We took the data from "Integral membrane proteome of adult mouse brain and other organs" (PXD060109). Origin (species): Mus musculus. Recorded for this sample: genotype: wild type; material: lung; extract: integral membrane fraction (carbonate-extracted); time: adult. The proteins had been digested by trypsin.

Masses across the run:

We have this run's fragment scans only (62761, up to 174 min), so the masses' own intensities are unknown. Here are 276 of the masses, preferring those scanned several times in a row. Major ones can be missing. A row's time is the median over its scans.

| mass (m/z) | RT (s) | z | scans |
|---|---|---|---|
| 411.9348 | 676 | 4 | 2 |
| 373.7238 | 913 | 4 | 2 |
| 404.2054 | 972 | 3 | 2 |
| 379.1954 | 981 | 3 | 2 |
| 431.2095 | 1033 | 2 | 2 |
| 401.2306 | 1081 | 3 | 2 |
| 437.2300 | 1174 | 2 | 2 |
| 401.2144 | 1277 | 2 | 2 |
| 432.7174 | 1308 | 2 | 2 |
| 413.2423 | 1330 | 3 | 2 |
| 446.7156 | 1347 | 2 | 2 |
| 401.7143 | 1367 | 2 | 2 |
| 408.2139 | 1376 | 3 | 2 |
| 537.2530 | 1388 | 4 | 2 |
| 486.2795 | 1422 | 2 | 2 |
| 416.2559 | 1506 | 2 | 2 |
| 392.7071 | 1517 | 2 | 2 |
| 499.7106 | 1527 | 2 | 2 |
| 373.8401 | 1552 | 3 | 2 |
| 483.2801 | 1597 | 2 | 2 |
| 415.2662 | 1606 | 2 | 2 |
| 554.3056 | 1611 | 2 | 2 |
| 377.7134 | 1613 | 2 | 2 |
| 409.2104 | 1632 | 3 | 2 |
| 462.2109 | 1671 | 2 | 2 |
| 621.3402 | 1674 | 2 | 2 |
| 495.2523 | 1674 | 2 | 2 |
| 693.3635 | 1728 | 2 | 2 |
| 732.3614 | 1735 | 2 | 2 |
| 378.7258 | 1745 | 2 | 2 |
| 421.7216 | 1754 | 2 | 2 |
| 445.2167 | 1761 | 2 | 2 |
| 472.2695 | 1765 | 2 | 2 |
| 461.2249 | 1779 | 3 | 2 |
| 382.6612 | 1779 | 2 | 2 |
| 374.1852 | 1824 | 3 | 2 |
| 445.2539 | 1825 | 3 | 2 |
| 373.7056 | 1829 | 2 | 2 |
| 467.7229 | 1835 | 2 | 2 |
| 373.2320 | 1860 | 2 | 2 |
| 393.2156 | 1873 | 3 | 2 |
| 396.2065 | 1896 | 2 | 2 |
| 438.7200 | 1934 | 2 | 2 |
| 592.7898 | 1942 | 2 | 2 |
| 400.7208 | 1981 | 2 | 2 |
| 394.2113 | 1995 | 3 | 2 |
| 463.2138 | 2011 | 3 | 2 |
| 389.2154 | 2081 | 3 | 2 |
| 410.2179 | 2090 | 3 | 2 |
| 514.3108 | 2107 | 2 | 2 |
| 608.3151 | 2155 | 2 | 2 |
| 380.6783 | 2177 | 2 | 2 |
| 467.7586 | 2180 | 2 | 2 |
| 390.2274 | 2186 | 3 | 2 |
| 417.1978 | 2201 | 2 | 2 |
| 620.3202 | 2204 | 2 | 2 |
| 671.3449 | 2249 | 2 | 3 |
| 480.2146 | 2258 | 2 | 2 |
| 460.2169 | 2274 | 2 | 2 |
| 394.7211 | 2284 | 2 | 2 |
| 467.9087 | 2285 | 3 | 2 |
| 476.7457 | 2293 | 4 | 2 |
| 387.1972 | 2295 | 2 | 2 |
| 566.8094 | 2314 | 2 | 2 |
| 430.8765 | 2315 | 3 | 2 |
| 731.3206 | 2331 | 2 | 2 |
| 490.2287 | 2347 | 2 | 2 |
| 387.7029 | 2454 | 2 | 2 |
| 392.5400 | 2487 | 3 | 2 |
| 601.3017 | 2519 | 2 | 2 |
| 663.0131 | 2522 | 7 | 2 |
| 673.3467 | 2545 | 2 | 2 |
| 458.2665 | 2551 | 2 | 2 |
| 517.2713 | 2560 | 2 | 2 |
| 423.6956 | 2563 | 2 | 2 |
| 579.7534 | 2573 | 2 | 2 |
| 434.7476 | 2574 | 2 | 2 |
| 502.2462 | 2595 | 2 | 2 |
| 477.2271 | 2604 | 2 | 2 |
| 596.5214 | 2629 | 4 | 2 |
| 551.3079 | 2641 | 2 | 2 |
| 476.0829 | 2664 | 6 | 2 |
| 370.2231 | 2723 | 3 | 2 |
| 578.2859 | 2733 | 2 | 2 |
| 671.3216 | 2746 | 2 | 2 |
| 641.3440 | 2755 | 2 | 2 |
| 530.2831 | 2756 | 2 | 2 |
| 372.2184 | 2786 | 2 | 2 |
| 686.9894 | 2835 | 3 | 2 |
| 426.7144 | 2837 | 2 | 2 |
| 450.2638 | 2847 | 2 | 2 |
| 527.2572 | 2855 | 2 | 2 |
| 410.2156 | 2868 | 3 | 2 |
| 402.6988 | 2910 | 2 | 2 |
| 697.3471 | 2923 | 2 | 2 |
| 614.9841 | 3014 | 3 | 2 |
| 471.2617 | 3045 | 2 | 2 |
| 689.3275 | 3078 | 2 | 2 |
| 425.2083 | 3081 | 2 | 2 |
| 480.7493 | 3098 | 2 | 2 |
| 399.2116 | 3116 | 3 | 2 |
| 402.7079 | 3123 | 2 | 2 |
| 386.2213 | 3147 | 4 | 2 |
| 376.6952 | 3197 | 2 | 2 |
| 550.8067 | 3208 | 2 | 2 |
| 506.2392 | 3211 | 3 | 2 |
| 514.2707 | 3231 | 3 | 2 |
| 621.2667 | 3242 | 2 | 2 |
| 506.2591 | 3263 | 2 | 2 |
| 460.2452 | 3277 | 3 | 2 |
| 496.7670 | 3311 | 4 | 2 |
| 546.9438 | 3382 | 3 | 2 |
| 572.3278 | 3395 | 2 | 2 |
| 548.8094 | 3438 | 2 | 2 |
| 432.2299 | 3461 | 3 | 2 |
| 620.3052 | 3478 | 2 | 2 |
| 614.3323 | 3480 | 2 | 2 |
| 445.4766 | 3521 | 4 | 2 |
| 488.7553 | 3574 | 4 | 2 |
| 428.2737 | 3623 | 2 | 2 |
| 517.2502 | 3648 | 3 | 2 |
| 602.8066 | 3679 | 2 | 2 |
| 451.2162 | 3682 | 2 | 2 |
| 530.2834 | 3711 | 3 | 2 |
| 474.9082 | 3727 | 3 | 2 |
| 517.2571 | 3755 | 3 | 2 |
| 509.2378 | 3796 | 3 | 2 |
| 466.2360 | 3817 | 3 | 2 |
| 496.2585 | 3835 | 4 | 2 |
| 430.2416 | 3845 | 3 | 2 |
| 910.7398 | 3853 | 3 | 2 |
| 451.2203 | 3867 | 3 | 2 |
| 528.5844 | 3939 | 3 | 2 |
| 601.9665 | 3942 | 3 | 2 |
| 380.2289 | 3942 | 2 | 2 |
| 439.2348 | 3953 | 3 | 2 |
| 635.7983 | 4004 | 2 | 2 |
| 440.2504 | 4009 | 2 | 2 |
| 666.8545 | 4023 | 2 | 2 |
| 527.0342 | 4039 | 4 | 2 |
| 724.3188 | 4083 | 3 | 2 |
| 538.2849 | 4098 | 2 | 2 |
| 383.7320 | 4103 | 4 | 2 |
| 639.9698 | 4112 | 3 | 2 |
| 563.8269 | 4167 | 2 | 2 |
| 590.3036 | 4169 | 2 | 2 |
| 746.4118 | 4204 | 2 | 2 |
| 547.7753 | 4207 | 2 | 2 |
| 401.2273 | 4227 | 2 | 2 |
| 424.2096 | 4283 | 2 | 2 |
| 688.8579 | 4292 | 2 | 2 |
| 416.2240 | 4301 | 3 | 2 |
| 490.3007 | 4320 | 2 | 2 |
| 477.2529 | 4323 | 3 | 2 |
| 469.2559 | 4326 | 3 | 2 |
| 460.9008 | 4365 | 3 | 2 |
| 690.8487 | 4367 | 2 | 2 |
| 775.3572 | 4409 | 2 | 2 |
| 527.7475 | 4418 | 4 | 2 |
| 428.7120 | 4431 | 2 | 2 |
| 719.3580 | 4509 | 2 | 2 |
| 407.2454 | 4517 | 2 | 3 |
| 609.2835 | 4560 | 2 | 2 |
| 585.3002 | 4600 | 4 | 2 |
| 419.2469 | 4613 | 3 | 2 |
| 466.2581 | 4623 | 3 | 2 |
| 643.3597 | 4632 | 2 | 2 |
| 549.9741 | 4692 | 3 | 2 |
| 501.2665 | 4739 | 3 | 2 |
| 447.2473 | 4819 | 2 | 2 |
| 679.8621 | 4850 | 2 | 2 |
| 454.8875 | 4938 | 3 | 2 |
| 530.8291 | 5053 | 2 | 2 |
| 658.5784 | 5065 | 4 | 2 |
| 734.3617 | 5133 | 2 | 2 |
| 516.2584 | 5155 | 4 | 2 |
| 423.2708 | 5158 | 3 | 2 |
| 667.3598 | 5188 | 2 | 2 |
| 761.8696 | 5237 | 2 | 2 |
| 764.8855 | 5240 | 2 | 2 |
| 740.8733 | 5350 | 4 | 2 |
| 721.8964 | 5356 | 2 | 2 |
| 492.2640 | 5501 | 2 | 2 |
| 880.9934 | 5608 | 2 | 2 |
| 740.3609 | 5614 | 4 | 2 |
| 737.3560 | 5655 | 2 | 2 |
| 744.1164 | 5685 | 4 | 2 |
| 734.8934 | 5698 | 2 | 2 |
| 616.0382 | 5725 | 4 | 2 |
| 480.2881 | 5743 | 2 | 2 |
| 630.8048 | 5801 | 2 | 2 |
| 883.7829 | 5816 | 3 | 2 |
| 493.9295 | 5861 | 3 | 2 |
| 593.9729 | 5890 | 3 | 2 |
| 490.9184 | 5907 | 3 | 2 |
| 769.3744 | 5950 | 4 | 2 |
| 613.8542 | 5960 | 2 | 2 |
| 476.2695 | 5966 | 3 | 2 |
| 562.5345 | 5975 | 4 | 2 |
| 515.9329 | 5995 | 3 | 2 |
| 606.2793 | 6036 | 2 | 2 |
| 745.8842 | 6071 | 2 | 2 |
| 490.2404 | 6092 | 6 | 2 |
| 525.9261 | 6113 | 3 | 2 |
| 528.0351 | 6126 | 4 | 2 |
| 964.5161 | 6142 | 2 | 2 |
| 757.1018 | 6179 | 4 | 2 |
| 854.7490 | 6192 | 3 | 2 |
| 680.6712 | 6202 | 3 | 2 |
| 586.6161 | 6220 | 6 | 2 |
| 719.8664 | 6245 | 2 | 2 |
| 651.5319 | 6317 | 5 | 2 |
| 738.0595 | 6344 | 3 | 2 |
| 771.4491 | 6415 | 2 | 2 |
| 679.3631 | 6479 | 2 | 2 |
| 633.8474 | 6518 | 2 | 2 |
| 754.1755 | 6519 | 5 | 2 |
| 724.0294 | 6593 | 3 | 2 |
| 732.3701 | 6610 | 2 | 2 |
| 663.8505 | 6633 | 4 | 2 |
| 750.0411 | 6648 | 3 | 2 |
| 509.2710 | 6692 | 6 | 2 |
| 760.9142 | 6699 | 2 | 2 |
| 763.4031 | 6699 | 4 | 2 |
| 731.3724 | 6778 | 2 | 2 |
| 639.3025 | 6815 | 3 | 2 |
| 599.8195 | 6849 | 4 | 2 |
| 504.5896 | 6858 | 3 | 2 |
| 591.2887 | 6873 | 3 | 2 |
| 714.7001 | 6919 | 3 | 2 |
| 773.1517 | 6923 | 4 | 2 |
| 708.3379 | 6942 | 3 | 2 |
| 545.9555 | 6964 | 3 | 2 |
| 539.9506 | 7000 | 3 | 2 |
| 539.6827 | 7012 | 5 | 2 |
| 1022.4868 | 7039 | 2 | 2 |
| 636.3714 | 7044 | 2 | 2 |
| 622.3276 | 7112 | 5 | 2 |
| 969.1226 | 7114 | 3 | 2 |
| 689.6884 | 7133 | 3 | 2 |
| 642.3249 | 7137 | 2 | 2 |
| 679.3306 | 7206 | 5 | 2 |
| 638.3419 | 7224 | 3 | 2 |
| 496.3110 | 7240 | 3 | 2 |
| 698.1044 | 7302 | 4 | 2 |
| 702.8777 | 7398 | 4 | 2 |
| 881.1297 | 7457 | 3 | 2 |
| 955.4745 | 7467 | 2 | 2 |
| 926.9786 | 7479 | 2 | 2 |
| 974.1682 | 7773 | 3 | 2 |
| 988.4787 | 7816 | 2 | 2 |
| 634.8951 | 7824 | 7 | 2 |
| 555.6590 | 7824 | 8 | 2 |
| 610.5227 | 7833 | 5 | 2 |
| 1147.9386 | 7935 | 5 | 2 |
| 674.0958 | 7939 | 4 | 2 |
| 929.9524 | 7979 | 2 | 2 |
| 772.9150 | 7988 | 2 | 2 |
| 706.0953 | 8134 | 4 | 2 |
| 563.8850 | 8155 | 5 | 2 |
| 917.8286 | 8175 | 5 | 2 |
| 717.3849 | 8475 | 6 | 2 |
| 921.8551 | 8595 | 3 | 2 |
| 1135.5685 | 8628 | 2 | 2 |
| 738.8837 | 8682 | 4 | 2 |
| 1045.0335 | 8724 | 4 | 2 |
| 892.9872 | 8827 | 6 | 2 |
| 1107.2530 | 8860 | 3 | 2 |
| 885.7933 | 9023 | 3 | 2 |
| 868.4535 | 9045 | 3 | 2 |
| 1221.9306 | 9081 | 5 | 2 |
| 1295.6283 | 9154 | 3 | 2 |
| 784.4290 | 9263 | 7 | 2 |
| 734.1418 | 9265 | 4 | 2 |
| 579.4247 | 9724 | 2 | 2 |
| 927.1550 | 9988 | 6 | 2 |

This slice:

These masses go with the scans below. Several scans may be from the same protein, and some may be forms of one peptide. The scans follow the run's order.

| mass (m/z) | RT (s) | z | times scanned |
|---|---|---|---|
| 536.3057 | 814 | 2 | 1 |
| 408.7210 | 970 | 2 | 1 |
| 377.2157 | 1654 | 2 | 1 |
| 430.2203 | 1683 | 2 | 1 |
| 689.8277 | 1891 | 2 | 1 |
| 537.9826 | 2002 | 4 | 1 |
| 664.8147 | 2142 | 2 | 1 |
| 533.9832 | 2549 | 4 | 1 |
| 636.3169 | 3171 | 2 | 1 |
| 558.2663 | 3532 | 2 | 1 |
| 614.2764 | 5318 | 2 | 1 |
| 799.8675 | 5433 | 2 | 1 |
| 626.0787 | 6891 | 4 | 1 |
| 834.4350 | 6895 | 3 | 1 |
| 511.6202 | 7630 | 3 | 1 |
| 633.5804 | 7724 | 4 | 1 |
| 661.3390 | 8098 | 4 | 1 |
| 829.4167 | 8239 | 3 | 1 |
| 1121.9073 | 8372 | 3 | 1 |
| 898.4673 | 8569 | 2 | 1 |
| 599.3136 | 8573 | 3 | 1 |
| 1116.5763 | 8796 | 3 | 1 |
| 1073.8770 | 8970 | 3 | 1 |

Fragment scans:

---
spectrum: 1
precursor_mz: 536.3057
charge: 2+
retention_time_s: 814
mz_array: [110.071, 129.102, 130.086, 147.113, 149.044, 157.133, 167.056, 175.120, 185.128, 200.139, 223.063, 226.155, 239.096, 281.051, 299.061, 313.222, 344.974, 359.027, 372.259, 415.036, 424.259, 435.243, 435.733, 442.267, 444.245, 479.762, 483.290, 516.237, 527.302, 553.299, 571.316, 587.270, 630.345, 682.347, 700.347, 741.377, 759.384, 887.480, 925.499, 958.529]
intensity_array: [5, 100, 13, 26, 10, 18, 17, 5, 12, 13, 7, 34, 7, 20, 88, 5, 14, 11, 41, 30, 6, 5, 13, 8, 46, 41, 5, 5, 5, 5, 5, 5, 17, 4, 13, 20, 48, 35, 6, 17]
Ranking:
1. LAKEEEPKK, 0.99
Protein: MICOS complex subunit Mic27 (Apool, Q78IK4)
Assigned peaks:
y1-18	129.10
y1-17	130.09
y1	147.11
a2	157.13
b2	185.13
internal AK	200.14
internal PK	226.16
b3	313.22
y3	372.26
b4-18	424.26
y7-18^2+	435.24
y7-17^2+	435.73
b4	442.27
y7^2+	444.25
y8^2+	479.76
y4-18	483.29
precursor-18^2+	527.30
b5-18	553.30
y5	630.35
b6-18	682.35
b6	700.35
y6-18	741.38
y6	759.38
y7	887.48
b8	925.50
y8	958.53

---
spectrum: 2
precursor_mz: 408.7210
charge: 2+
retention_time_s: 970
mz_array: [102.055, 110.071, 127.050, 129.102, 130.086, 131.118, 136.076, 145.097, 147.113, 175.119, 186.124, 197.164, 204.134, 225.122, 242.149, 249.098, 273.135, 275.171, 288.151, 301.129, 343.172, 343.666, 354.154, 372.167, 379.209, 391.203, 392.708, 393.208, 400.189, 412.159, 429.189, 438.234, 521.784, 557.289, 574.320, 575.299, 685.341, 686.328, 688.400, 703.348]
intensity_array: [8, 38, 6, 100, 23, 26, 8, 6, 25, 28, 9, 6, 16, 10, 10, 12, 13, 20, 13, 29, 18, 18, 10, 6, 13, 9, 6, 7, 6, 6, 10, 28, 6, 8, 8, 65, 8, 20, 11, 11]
Ranking:
1. IQHYAGK, 0.99
Protein: Unconventional myosin-Ib (Myo1b, P46735)
Assigned peaks:
imm H	110.07
y1-18	129.10
y1-17	130.09
imm Y	136.08
y1	147.11
y2-18	186.12
y2	204.13
b2-17	225.12
b2	242.15
internal HY-28	273.14
y3	275.17
y5^2+	288.15
internal HY	301.13
y6-17^2+	343.67
internal HYA	372.17
b3	379.21
internal QHY	429.19
y4	438.23
y5	575.30
y6-17	686.33
y6	703.35

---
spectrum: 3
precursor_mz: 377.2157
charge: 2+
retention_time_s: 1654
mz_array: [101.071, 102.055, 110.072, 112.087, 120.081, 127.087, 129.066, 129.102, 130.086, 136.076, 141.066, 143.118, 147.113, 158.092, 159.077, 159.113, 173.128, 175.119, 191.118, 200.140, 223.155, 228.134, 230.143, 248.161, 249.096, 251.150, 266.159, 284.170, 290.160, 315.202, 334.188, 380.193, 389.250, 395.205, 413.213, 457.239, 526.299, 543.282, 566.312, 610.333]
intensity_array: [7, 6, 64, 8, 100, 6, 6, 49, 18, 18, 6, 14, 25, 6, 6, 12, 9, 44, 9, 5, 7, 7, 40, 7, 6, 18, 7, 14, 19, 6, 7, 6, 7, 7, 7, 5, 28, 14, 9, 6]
Ranking:
1. GGLLEHK, 0.98
Protein: Mannosyl-oligosaccharide 1,2-alpha-mannosidase IA (Man1a1, P45700)
Assigned peaks:
imm E	102.06
imm H	110.07
y1-18	129.10
y1-17	130.09
y1	147.11
a3	200.14
b3	228.13
y2-18	266.16
y2	284.17
internal LEH	380.19
y3-18	395.21
y3	413.21
y4	526.30

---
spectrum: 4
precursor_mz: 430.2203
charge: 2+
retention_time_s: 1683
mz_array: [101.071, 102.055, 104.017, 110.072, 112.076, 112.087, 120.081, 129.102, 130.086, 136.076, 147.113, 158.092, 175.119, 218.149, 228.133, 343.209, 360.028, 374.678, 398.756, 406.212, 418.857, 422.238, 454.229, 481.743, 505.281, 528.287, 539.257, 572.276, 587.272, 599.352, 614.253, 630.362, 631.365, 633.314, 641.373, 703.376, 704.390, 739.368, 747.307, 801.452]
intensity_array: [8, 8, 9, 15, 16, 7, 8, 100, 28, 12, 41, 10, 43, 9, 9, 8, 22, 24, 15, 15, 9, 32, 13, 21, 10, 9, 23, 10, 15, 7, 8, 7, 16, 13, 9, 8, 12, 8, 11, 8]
Ranking:
1. (-17.03)-QDKVC(+57.02)VK, 0.99
Protein: Unconventional myosin-Ib (Myo1b, P46735)
Assigned peaks:
imm Q	101.07
y1-18	129.10
y1-17	130.09
y1	147.11
y3	406.21
b4	454.23
y4	505.28

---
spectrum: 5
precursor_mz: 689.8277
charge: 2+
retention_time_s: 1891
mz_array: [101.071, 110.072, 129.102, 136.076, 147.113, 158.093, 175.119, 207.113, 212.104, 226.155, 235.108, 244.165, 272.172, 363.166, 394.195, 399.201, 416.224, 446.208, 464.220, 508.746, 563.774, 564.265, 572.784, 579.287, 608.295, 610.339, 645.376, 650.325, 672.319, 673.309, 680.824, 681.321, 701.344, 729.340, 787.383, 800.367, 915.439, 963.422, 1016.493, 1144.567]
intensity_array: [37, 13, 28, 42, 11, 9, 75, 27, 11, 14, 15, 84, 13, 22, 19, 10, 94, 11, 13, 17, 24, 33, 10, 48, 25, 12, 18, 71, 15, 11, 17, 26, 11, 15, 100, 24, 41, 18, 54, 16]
Ranking:
1. YAQTQHAYPGSR, 0.99
Protein: Nidogen-2 (Nid2, O88322)
Assigned peaks:
imm Q	101.07
imm H	110.07
imm Y	136.08
y1-17	158.09
y1	175.12
a2	207.11
b2	235.11
b3	363.17
y7^2+	394.20
y4-17	399.20
y4	416.22
b4-18	446.21
b4	464.22
y9^2+	508.75
y10-18^2+	563.77
y10-17^2+	564.27
y10^2+	572.78
y5	579.29
y11^2+	608.30
y6	650.33
precursor-18^2+	680.82
precursor-17^2+	681.32
b6	729.34
y7	787.38
b7	800.37
y8	915.44
b8	963.42
y9	1016.49

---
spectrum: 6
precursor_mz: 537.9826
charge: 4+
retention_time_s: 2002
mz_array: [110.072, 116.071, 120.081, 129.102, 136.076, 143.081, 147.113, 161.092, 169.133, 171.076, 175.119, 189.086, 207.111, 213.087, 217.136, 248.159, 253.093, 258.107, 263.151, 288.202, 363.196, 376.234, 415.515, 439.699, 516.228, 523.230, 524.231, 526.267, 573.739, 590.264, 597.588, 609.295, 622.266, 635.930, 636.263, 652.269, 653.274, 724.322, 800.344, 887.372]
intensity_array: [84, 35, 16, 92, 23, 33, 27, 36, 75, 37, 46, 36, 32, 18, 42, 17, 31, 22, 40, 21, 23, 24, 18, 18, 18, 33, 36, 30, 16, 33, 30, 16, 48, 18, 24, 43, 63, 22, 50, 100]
Ranking:
1. LMDHGQSHPDDKDM(+15.99)YSTR, 0.90
Protein: MICOS complex subunit Mic27 (Apool, Q78IK4)
Assigned peaks:
imm H	110.07
imm Y	136.08
y1	175.12
a2	217.14
y3	363.20
y8^2+	516.23
y4	526.27
y9^2+	573.74
y10-64^2+	590.26
y10^2+	622.27
y6-64	724.32

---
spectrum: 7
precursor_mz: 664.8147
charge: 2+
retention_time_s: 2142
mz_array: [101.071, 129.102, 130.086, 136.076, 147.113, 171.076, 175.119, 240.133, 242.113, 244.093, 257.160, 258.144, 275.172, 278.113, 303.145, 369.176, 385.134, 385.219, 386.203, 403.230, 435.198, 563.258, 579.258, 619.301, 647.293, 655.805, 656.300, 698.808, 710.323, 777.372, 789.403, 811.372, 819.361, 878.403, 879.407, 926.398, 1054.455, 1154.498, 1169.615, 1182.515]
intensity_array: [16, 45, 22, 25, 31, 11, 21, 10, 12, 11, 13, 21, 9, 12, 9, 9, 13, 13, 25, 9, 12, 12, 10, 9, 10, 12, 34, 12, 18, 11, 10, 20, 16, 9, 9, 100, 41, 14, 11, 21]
Ranking:
1. YRDQFTDQQK, 0.99
Protein: Unconventional myosin-Ib (Myo1b, P46735)
Assigned peaks:
imm Q	101.07
y1-18	129.10
y1-17	130.09
imm Y	136.08
y1	147.11
internal DQ	244.09
y2-18	257.16
y2-17	258.14
y2	275.17
b2-17	303.15
y3-18	385.22
y3-17	386.20
y3	403.23
b3	435.20
b4	563.26
y5	619.30
precursor-18^2+	655.81
precursor-17^2+	656.30
b5	710.32
b6	811.37
b7	926.40
b8	1054.46
b9	1182.52

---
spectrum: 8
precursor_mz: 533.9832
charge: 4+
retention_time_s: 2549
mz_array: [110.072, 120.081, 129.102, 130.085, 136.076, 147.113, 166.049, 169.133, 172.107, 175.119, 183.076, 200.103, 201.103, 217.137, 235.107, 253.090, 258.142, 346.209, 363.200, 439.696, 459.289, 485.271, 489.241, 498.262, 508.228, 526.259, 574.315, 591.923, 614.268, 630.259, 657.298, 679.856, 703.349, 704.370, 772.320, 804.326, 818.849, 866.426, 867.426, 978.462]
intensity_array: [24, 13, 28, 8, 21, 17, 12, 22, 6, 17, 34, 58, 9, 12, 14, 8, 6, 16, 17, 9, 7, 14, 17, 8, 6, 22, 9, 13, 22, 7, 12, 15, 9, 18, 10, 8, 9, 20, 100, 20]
Against scan 6, the neutral mass is about 16.00 Da lighter. Recurring here: that scan's y1, y3 and y4. Moved by the same mass, divided by the ion's charge: that scan's y8^2+ to 508.23, y10^2+ to 614.27.
Ranking:
1. LMDHGQSHPDDKDMYSTR, 0.99
Protein: MICOS complex subunit Mic27 (Apool, Q78IK4)
Assigned peaks:
imm H	110.07
imm Y	136.08
y1	175.12
a2	217.14
y3	363.20
y8^2+	508.23
y4	526.26
y15^3+	591.92
y10^2+	614.27
y16^3+	630.26
y5	657.30
y6	772.32
b14^2+	804.33
y14^2+	818.85

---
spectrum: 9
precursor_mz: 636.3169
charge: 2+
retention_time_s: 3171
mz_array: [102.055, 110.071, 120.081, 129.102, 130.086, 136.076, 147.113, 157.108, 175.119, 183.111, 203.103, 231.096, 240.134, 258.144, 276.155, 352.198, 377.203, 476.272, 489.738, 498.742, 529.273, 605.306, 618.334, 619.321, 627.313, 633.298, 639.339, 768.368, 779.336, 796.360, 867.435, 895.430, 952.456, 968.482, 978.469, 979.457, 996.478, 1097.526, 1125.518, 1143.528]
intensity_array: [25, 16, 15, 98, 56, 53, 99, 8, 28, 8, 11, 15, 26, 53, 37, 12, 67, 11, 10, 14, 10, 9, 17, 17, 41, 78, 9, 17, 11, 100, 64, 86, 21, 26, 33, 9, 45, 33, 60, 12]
Ranking:
1. RFEAEYVTEK, 0.99
Protein: Motile sperm domain-containing protein 2 (Mospd2, Q9CWP6)
Assigned peaks:
imm E	102.06
imm F	120.08
y1-18	129.10
y1-17	130.09
imm Y	136.08
y1	147.11
internal TE-28	203.10
internal TE	231.10
y2-18	258.14
y2	276.16
y3	377.20
y4	476.27
b8-18^2+	489.74
b8^2+	498.74
a5	605.31
precursor-18^2+	627.31
b5	633.30
y5	639.34
a6	768.37
b6-17	779.34
b6	796.36
a7	867.44
b7	895.43
a8	968.48
b8-18	978.47
b8-17	979.46
b8	996.48
a9	1097.53
b9	1125.52

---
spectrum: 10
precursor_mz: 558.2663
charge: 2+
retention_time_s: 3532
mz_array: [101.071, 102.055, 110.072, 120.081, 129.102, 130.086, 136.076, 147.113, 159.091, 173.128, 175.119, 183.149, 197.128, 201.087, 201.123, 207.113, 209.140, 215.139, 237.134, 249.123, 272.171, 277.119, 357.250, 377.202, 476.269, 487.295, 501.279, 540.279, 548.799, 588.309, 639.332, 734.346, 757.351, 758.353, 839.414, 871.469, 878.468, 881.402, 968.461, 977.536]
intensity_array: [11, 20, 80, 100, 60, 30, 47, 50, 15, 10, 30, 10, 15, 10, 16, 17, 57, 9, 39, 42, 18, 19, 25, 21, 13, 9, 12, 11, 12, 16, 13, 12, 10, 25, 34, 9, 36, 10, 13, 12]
Against scan 9, the neutral mass is about 156.10 Da lighter. The peaks in common include scan 9's y1, y3, y4 and y5.
Ranking:
1. FEAEYVTEK, 0.99
Protein: Motile sperm domain-containing protein 2 (Mospd2, Q9CWP6)
Assigned peaks:
imm E	102.06
imm F	120.08
y1-18	129.10
y1-17	130.09
imm Y	136.08
y1	147.11
a2	249.12
b2	277.12
y3	377.20
y4	476.27
y5	639.33
y7	839.41
y8	968.46

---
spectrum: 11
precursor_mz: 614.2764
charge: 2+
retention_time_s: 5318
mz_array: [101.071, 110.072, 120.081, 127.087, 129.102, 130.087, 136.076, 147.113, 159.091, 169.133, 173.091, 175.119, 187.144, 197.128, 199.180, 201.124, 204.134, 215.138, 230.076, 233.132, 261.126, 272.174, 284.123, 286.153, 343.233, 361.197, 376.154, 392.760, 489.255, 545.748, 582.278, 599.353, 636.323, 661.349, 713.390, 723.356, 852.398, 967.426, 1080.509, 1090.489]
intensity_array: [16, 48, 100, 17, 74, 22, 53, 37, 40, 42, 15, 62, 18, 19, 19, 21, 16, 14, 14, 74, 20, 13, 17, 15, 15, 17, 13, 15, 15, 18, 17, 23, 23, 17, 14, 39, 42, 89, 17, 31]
Ranking:
1. M(+15.99)LDESFQWR, 0.99
Protein: Motile sperm domain-containing protein 2 (Mospd2, Q9CWP6)
Assigned peaks:
imm Q	101.07
imm F	120.08
imm W	159.09
y1	175.12
b2-64	197.13
a2	233.13
b2	261.13
y2	361.20
b3	376.15
y3	489.26
precursor-64^2+	582.28
y4	636.32
y5	723.36
y6	852.40
y7	967.43
y8	1080.51

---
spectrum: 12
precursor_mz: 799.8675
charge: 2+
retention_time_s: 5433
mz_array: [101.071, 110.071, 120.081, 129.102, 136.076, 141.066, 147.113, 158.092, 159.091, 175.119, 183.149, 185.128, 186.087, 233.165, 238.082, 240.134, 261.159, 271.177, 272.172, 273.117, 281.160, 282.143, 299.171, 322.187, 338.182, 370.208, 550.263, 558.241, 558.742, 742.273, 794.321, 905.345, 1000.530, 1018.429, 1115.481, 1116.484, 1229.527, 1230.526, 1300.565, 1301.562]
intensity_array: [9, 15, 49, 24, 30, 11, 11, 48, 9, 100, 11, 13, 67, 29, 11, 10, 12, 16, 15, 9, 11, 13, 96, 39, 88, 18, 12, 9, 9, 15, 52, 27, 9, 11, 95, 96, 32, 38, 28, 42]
Ranking:
1. FLNDTTLPHSC(+47.98)FR, 0.30
2. something else, 0.70
Protein: Unconventional myosin-Ib (Myo1b, P46735), if the peptide is right
Assigned peaks:
imm H	110.07
imm F	120.08
y1-17	158.09
y1	175.12
a2	233.17
b2	261.16
y2	322.19
y6	794.32

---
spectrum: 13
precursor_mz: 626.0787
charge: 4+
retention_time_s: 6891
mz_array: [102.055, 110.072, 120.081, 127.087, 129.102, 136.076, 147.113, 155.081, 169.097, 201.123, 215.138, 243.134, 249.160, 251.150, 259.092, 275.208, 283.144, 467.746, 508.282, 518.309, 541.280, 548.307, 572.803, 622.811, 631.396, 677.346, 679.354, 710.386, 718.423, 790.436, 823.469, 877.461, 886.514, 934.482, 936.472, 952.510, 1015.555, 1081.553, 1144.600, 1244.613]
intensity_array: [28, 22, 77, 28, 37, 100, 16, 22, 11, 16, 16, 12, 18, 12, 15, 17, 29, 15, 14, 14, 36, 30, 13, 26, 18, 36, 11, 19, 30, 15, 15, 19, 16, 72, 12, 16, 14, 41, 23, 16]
Ranking:
1. GPLLHISPAEELYFGSIESGEKK, 0.99
Protein: Motile sperm domain-containing protein 2 (Mospd2, Q9CWP6)
Assigned peaks:
imm E	102.06
imm H	110.07
imm F	120.08
a2	127.09
y1-18	129.10
imm Y	136.08
y1	147.11
b2	155.08
internal PA	169.10
internal IS	201.12
internal EL-28	215.14
internal EL	243.13
internal LH	251.15
internal EE	259.09
y2	275.21
y9^2+	467.75
b10^2+	508.28
b5	518.31
y10^2+	541.28
y5	548.31
b11^2+	572.80
y11^2+	622.81
b6	631.40
y6	677.35
y12^2+	679.35
b7	718.42
y7	790.44
y8	877.46
b9	886.51
y9	934.48
b10	1015.56
y10	1081.55
b11	1144.60
y11	1244.61

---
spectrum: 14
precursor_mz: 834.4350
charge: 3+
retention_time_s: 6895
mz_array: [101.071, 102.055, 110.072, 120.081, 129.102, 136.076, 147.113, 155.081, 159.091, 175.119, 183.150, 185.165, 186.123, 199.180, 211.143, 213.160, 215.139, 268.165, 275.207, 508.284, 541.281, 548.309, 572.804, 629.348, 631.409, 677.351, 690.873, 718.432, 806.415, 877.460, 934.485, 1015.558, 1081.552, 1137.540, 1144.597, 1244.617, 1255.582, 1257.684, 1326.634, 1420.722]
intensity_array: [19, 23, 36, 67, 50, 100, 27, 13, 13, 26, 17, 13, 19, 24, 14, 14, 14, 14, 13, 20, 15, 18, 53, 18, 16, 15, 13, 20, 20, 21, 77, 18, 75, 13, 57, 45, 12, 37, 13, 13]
Same neutral mass as scan 13, in a different charge state and at about the same time. The peaks in common include scan 13's y2, y5, y6, y8, y9, y10, y10^2+ and y11.
Ranking:
1. GPLLHISPAEELYFGSIESGEKK, 0.99
Protein: Motile sperm domain-containing protein 2 (Mospd2, Q9CWP6)
Assigned peaks:
imm E	102.06
imm H	110.07
imm F	120.08
y1-18	129.10
imm Y	136.08
y1	147.11
b2	155.08
internal PL-28	183.15
internal PL	211.14
b3	268.17
y2	275.21
b10^2+	508.28
y10^2+	541.28
y5	548.31
b11^2+	572.80
b12^2+	629.35
y6	677.35
b7	718.43
y8	877.46
y9	934.49
b10	1015.56
y10	1081.55
b11	1144.60
y11	1244.62
b12	1257.68

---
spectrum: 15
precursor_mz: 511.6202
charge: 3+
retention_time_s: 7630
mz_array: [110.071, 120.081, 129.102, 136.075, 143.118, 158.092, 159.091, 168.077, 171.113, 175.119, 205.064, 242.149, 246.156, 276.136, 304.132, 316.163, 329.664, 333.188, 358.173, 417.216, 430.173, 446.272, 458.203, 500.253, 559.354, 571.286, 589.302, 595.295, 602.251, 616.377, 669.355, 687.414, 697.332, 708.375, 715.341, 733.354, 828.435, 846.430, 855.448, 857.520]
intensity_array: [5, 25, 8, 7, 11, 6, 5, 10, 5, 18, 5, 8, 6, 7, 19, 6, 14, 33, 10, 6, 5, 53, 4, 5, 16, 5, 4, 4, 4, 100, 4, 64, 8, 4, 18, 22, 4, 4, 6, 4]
Ranking:
1. M(+15.99)GVITASGLAGLLSAR, 0.99
Protein: MICOS complex subunit Mic27 (Apool, Q78IK4)
Assigned peaks:
internal GL-28	143.12
y1-17	158.09
internal GL	171.11
y1	175.12
b2	205.06
internal GLA	242.15
y2	246.16
a3	276.14
b3	304.13
y3-17	316.16
y3	333.19
b4	417.22
y4	446.27
b5-18	500.25
y5	559.35
b6-18	571.29
b6	589.30
y6	616.38
b8-64	669.36
y7	687.41
b8-18	715.34
b8	733.35
b9-18	828.44
b9	846.43
y9	857.52

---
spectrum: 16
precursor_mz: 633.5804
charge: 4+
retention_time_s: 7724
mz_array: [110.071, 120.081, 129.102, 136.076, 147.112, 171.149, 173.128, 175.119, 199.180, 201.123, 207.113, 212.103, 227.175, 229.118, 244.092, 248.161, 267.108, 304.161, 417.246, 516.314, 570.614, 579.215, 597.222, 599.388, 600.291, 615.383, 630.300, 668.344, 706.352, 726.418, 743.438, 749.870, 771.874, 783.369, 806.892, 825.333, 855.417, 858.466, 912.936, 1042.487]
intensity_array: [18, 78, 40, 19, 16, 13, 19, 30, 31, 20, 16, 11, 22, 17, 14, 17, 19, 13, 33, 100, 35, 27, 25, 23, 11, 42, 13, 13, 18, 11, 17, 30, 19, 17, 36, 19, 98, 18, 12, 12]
Ranking:
1. DKNELKEIC(+57.02)ELTSIDQVVLER, 0.90
Protein: Unconventional myosin-Ib (Myo1b, P46735)
Assigned peaks:
y1	175.12
y2	304.16
y3	417.25
y4	516.31
y5	615.38
b10^2+	630.30
y6-17	726.42
y6	743.44
b13-18^2+	771.87
y7	858.47
Likely also present: EHQDSLDPNSPRDFIDC(+57.02)FLTK, 4+, precursor 634.30. Ions: y1 147.11, y2 248.16, b2 267.11, b5 597.22, y5 668.34, y6 783.37, b7 825.33

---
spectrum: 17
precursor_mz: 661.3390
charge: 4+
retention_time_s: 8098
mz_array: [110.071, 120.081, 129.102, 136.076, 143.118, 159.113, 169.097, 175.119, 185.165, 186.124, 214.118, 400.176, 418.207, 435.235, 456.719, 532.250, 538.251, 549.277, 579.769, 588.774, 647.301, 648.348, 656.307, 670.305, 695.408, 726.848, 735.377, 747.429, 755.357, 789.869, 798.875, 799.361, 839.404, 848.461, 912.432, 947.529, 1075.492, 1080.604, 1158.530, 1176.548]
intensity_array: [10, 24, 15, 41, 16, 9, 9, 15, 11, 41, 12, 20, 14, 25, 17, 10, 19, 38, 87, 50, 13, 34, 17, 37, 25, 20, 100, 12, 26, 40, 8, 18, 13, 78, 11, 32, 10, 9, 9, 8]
Ranking:
1. RFDHNEIYTYIGSVVISVNPYR, 0.99
Protein: Unconventional myosin-Ib (Myo1b, P46735)
Assigned peaks:
imm H	110.07
imm F	120.08
imm Y	136.08
y1	175.12
internal VN-28	186.12
internal VN	214.12
b6^2+	400.18
y3-17	418.21
y3	435.24
b7^2+	456.72
y4-17	532.25
b8^2+	538.25
y4	549.28
b9-18^2+	579.77
b9^2+	588.77
y5	648.35
b5	670.31
b11^2+	726.85
y6	735.38
b12^2+	755.36
b13-18^2+	789.87
b13^2+	798.88
b14-18^2+	839.40
y7	848.46
b7	912.43
y8	947.53
b8	1075.49
b9-18	1158.53
b9	1176.55

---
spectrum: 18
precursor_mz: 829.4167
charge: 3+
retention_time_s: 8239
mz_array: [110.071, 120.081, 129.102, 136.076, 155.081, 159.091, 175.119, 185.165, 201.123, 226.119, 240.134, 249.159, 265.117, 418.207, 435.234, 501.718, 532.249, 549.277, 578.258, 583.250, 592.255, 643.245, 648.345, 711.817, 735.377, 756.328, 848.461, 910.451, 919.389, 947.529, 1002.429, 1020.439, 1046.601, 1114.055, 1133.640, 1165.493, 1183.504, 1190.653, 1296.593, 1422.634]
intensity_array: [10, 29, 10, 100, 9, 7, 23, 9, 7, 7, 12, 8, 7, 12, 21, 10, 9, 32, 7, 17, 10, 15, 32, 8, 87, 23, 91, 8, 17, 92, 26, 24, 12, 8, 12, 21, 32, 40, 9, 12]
Against scan 17, this peptide measures about 156.10 Da lighter. Recurring here: scan 17's y1, y3, y4, y5, y6, y7 and y8. Moved by the same mass: that scan's b7 to 756.33 (b6 here), b8 to 919.39 (b7 here), b9 to 1020.44 (b8 here).
Ranking:
1. FDHNEIYTYIGSVVISVNPYR, 0.99
Protein: Unconventional myosin-Ib (Myo1b, P46735)
Assigned peaks:
imm H	110.07
imm F	120.08
imm Y	136.08
y1	175.12
internal IS	201.12
internal YT	265.12
y3-17	418.21
y3	435.23
b8-18^2+	501.72
y4-17	532.25
y4	549.28
b9-18^2+	583.25
b9^2+	592.26
b5	643.25
y5	648.35
b12-18^2+	711.82
y6	735.38
b6	756.33
y7	848.46
b7	919.39
y8	947.53
b8-18	1002.43
b8	1020.44
y9	1046.60
y10	1133.64
b9-18	1165.49
b9	1183.50
y11	1190.65
b10	1296.59
b12-18	1422.63

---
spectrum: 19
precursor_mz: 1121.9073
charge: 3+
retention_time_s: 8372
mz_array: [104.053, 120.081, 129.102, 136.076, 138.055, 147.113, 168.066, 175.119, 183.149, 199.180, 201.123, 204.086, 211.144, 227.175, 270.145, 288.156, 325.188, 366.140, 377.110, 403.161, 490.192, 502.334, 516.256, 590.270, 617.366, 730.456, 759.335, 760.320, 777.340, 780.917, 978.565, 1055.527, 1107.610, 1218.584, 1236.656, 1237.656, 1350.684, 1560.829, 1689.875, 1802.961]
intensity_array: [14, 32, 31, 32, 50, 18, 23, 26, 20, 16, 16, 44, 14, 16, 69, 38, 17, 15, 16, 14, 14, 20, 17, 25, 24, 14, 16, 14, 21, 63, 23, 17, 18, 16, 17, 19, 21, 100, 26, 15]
Ranking:
1. SSLLDNM(+15.99)IGVGDMVLLEPLNEETFIDNLKK, 0.99
Protein: Unconventional myosin-Ib (Myo1b, P46735)
Assigned peaks:
imm M	104.05
imm F	120.08
y1-18	129.10
y1	147.11
internal PL-28	183.15
internal LL-28	199.18
internal SL	201.12
internal PL	211.14
internal LL	227.18
b3-18	270.15
b3	288.16
internal PLN	325.19
y4	502.33
y5	617.37
y6	730.46
b7-18	759.34
b7-17	760.32
b7	777.34
y13^2+	780.92
y8	978.57
y9	1107.61
b12	1218.58
y10	1236.66
y22^2+	1237.66
y11	1350.68
y13	1560.83
y14	1689.88
y15	1802.96

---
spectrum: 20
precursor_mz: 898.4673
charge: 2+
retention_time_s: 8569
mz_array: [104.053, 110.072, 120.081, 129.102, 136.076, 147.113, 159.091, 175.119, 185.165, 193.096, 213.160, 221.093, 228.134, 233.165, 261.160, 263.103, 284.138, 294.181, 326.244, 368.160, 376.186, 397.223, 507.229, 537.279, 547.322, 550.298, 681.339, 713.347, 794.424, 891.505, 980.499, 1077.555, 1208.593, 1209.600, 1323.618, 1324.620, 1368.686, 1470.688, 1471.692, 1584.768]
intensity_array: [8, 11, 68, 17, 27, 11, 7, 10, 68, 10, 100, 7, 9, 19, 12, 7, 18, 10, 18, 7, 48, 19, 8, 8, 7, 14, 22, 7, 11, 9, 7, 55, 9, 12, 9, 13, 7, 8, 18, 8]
Ranking:
1. IVIFDMPWIMNAAFK, 0.99
Protein: Motile sperm domain-containing protein 2 (Mospd2, Q9CWP6)
Assigned peaks:
imm M	104.05
imm F	120.08
y1-18	129.10
y1	147.11
imm W	159.09
a2	185.17
b2	213.16
internal IF-28	233.17
internal IF	261.16
internal FD	263.10
internal PW	284.14
y2	294.18
b3	326.24
internal IFD	376.19
internal PWI	397.22
internal IFDM	507.23
y5	550.30
y6	681.34
internal PWIMNA	713.35
y7	794.42
y8	980.50
y9	1077.56
y10	1208.59
y10 iso1	1209.60
y11	1323.62
y11 iso1	1324.62
y12	1470.69

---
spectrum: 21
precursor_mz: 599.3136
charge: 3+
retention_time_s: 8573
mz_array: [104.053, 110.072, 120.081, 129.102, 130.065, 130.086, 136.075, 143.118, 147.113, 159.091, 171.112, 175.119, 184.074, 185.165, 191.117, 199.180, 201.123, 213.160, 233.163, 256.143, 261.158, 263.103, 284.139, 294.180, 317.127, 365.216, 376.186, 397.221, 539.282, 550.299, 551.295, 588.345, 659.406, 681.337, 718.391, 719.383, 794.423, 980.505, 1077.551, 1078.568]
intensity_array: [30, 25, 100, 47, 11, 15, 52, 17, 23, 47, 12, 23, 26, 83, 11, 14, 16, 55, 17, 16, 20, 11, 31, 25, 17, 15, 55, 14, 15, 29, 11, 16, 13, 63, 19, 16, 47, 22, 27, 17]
The same neutral mass as scan 20, in a different charge state and at about the same time. Shared peaks include that scan's b2, y1, y2, y5, y6, y7, y8 and y9.
Ranking:
1. IVIFDMPWIMNAAFK, 0.99
Protein: Motile sperm domain-containing protein 2 (Mospd2, Q9CWP6)
Assigned peaks:
imm M	104.05
imm F	120.08
y1-18	129.10
y1-17	130.09
y1	147.11
imm W	159.09
a2	185.17
b2	213.16
internal IF-28	233.16
internal PW-28	256.14
internal IF	261.16
internal FD	263.10
internal PW	284.14
y2	294.18
internal MNA	317.13
y3	365.22
internal IFD	376.19
internal PWI	397.22
y9^2+	539.28
y5	550.30
b5	588.35
y6	681.34
b6	719.38
y7	794.42
y8	980.51
y9	1077.55

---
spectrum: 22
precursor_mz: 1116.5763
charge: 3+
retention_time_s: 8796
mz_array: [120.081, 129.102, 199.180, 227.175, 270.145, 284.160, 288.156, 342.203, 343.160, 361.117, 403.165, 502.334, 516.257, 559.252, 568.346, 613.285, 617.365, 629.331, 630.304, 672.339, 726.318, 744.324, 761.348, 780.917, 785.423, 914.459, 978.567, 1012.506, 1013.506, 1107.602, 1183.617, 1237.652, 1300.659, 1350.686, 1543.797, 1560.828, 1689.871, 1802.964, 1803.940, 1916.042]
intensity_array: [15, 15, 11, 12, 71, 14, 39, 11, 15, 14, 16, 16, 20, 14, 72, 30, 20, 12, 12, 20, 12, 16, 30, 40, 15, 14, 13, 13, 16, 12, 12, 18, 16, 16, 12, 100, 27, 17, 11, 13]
Compared with scan 19, the neutral mass is about 15.99 Da lighter. Shared peaks include that scan's y8, y9, y11, y13, y13^2+, y14, y15 and y22^2+. Shifted by that mass: that scan's b7 to 761.35.
Ranking:
1. SSLLDNMIGVGDMVLLEPLNEETFIDNLKK, 0.90
Protein: Unconventional myosin-Ib (Myo1b, P46735)
Assigned peaks:
imm F	120.08
y1-18	129.10
internal LL-28	199.18
internal LL	227.18
b3-18	270.15
b3	288.16
internal LLD	342.20
internal LDN	343.16
internal DNM	361.12
internal VGDM	403.17
y4	502.33
b5	516.26
b6-17	613.29
y5	617.37
b6	630.30
b7-17	744.32
b7	761.35
y13^2+	780.92
y8	978.57
b10-18	1012.51
b10-17	1013.51
y9	1107.60
y22^2+	1237.65
y11	1350.69
y13-17	1543.80
y13	1560.83
y14	1689.87
y15	1802.96
y16	1916.04

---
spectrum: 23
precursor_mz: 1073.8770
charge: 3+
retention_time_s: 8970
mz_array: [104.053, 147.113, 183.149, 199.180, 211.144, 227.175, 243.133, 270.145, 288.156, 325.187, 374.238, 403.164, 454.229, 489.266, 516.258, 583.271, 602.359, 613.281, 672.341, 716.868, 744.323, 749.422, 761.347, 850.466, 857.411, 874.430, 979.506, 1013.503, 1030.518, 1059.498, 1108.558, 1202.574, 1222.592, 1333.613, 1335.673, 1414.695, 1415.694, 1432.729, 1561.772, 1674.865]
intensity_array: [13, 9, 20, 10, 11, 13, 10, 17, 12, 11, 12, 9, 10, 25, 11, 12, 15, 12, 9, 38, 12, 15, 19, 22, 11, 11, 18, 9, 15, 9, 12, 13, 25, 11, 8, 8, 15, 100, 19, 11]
Against scan 22, the neutral mass is about 128.10 Da lighter. Shared peaks include that scan's b3, b5 and b7. Shifted by that mass: that scan's y4 to 374.24 (y3 here), y5 to 489.27 (y4 here), y8 to 850.47 (y7 here), y9 to 979.51 (y8 here), y11 to 1222.59 (y10 here).
Ranking:
1. SSLLDNMIGVGDMVLLEPLNEETFIDNLK, 0.99
Protein: Unconventional myosin-Ib (Myo1b, P46735)
Assigned peaks:
imm M	104.05
y1	147.11
internal PL-28	183.15
internal LL-28	199.18
internal PL	211.14
internal LL	227.18
internal LE	243.13
b3-18	270.15
b3	288.16
internal PLN	325.19
y3	374.24
internal VGDM	403.16
internal EPLN	454.23
y4	489.27
b5	516.26
internal PLNEE	583.27
b6-17	613.28
y12^2+	716.87
b7-17	744.32
y6	749.42
b7	761.35
y7	850.47
b8-17	857.41
b8	874.43
y8	979.51
b10-17	1013.50
b10	1030.52
y9	1108.56
b12	1202.57
y10	1222.59
b13	1333.61
y11	1335.67
y12-17	1415.69
y12	1432.73
y13	1561.77
y14	1674.87

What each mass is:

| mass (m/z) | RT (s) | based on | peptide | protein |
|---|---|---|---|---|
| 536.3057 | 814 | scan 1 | LAKEEEPKK | Apool |
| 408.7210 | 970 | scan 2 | IQHYAGK | Myo1b |
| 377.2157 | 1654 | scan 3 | GGLLEHK | Man1a1 |
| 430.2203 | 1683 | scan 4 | (-17.03)-QDKVC(+57.02)VK | Myo1b |
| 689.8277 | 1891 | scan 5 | YAQTQHAYPGSR | Nid2 |
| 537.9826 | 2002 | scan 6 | LMDHGQSHPDDKDM(+15.99)YSTR | Apool |
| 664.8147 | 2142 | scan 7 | YRDQFTDQQK | Myo1b |
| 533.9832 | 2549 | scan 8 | LMDHGQSHPDDKDMYSTR | Apool |
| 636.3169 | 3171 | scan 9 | RFEAEYVTEK | Mospd2 |
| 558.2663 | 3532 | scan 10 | FEAEYVTEK | Mospd2 |
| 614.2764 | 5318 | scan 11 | M(+15.99)LDESFQWR | Mospd2 |
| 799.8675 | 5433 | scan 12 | FLNDTTLPHSC(+47.98)FR (only a guess) | Myo1b, if the peptide is right |
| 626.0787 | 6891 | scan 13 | GPLLHISPAEELYFGSIESGEKK | Mospd2 |
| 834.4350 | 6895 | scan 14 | GPLLHISPAEELYFGSIESGEKK | Mospd2 |
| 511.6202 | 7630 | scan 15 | M(+15.99)GVITASGLAGLLSAR | Apool |
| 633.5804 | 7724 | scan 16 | DKNELKEIC(+57.02)ELTSIDQVVLER | Myo1b |
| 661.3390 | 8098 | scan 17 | RFDHNEIYTYIGSVVISVNPYR | Myo1b |
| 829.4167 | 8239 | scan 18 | FDHNEIYTYIGSVVISVNPYR | Myo1b |
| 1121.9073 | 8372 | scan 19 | SSLLDNM(+15.99)IGVGDMVLLEPLNEETFIDNLKK | Myo1b |
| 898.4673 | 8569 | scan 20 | IVIFDMPWIMNAAFK | Mospd2 |
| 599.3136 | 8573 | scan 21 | IVIFDMPWIMNAAFK | Mospd2 |
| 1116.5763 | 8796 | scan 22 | SSLLDNMIGVGDMVLLEPLNEETFIDNLKK | Myo1b |
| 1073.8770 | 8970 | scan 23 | SSLLDNMIGVGDMVLLEPLNEETFIDNLK | Myo1b |

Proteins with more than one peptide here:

- Scans 1, 6, 8 and 15: 3 peptides of MICOS complex subunit Mic27 (Apool, Q78IK4). These scans cover residues 25-33, 115-130 and 247-264 of its 265 residues.
- Scans 2, 4, 7, 16, 17, 18, 19, 22 and 23: 8 peptides of Unconventional myosin-Ib (Myo1b, P46735). These scans cover residues 8-59, 302-322, 512-518, 897-906 and 1074-1080 of its 1107 residues. Scan 12 may belong here too.
- Scans 9, 10, 11, 13, 14, 20 and 21: 5 peptides of Motile sperm domain-containing protein 2 (Mospd2, Q9CWP6). These scans cover residues 19-28, 64-72, 182-196 and 325-347 of its 518 residues.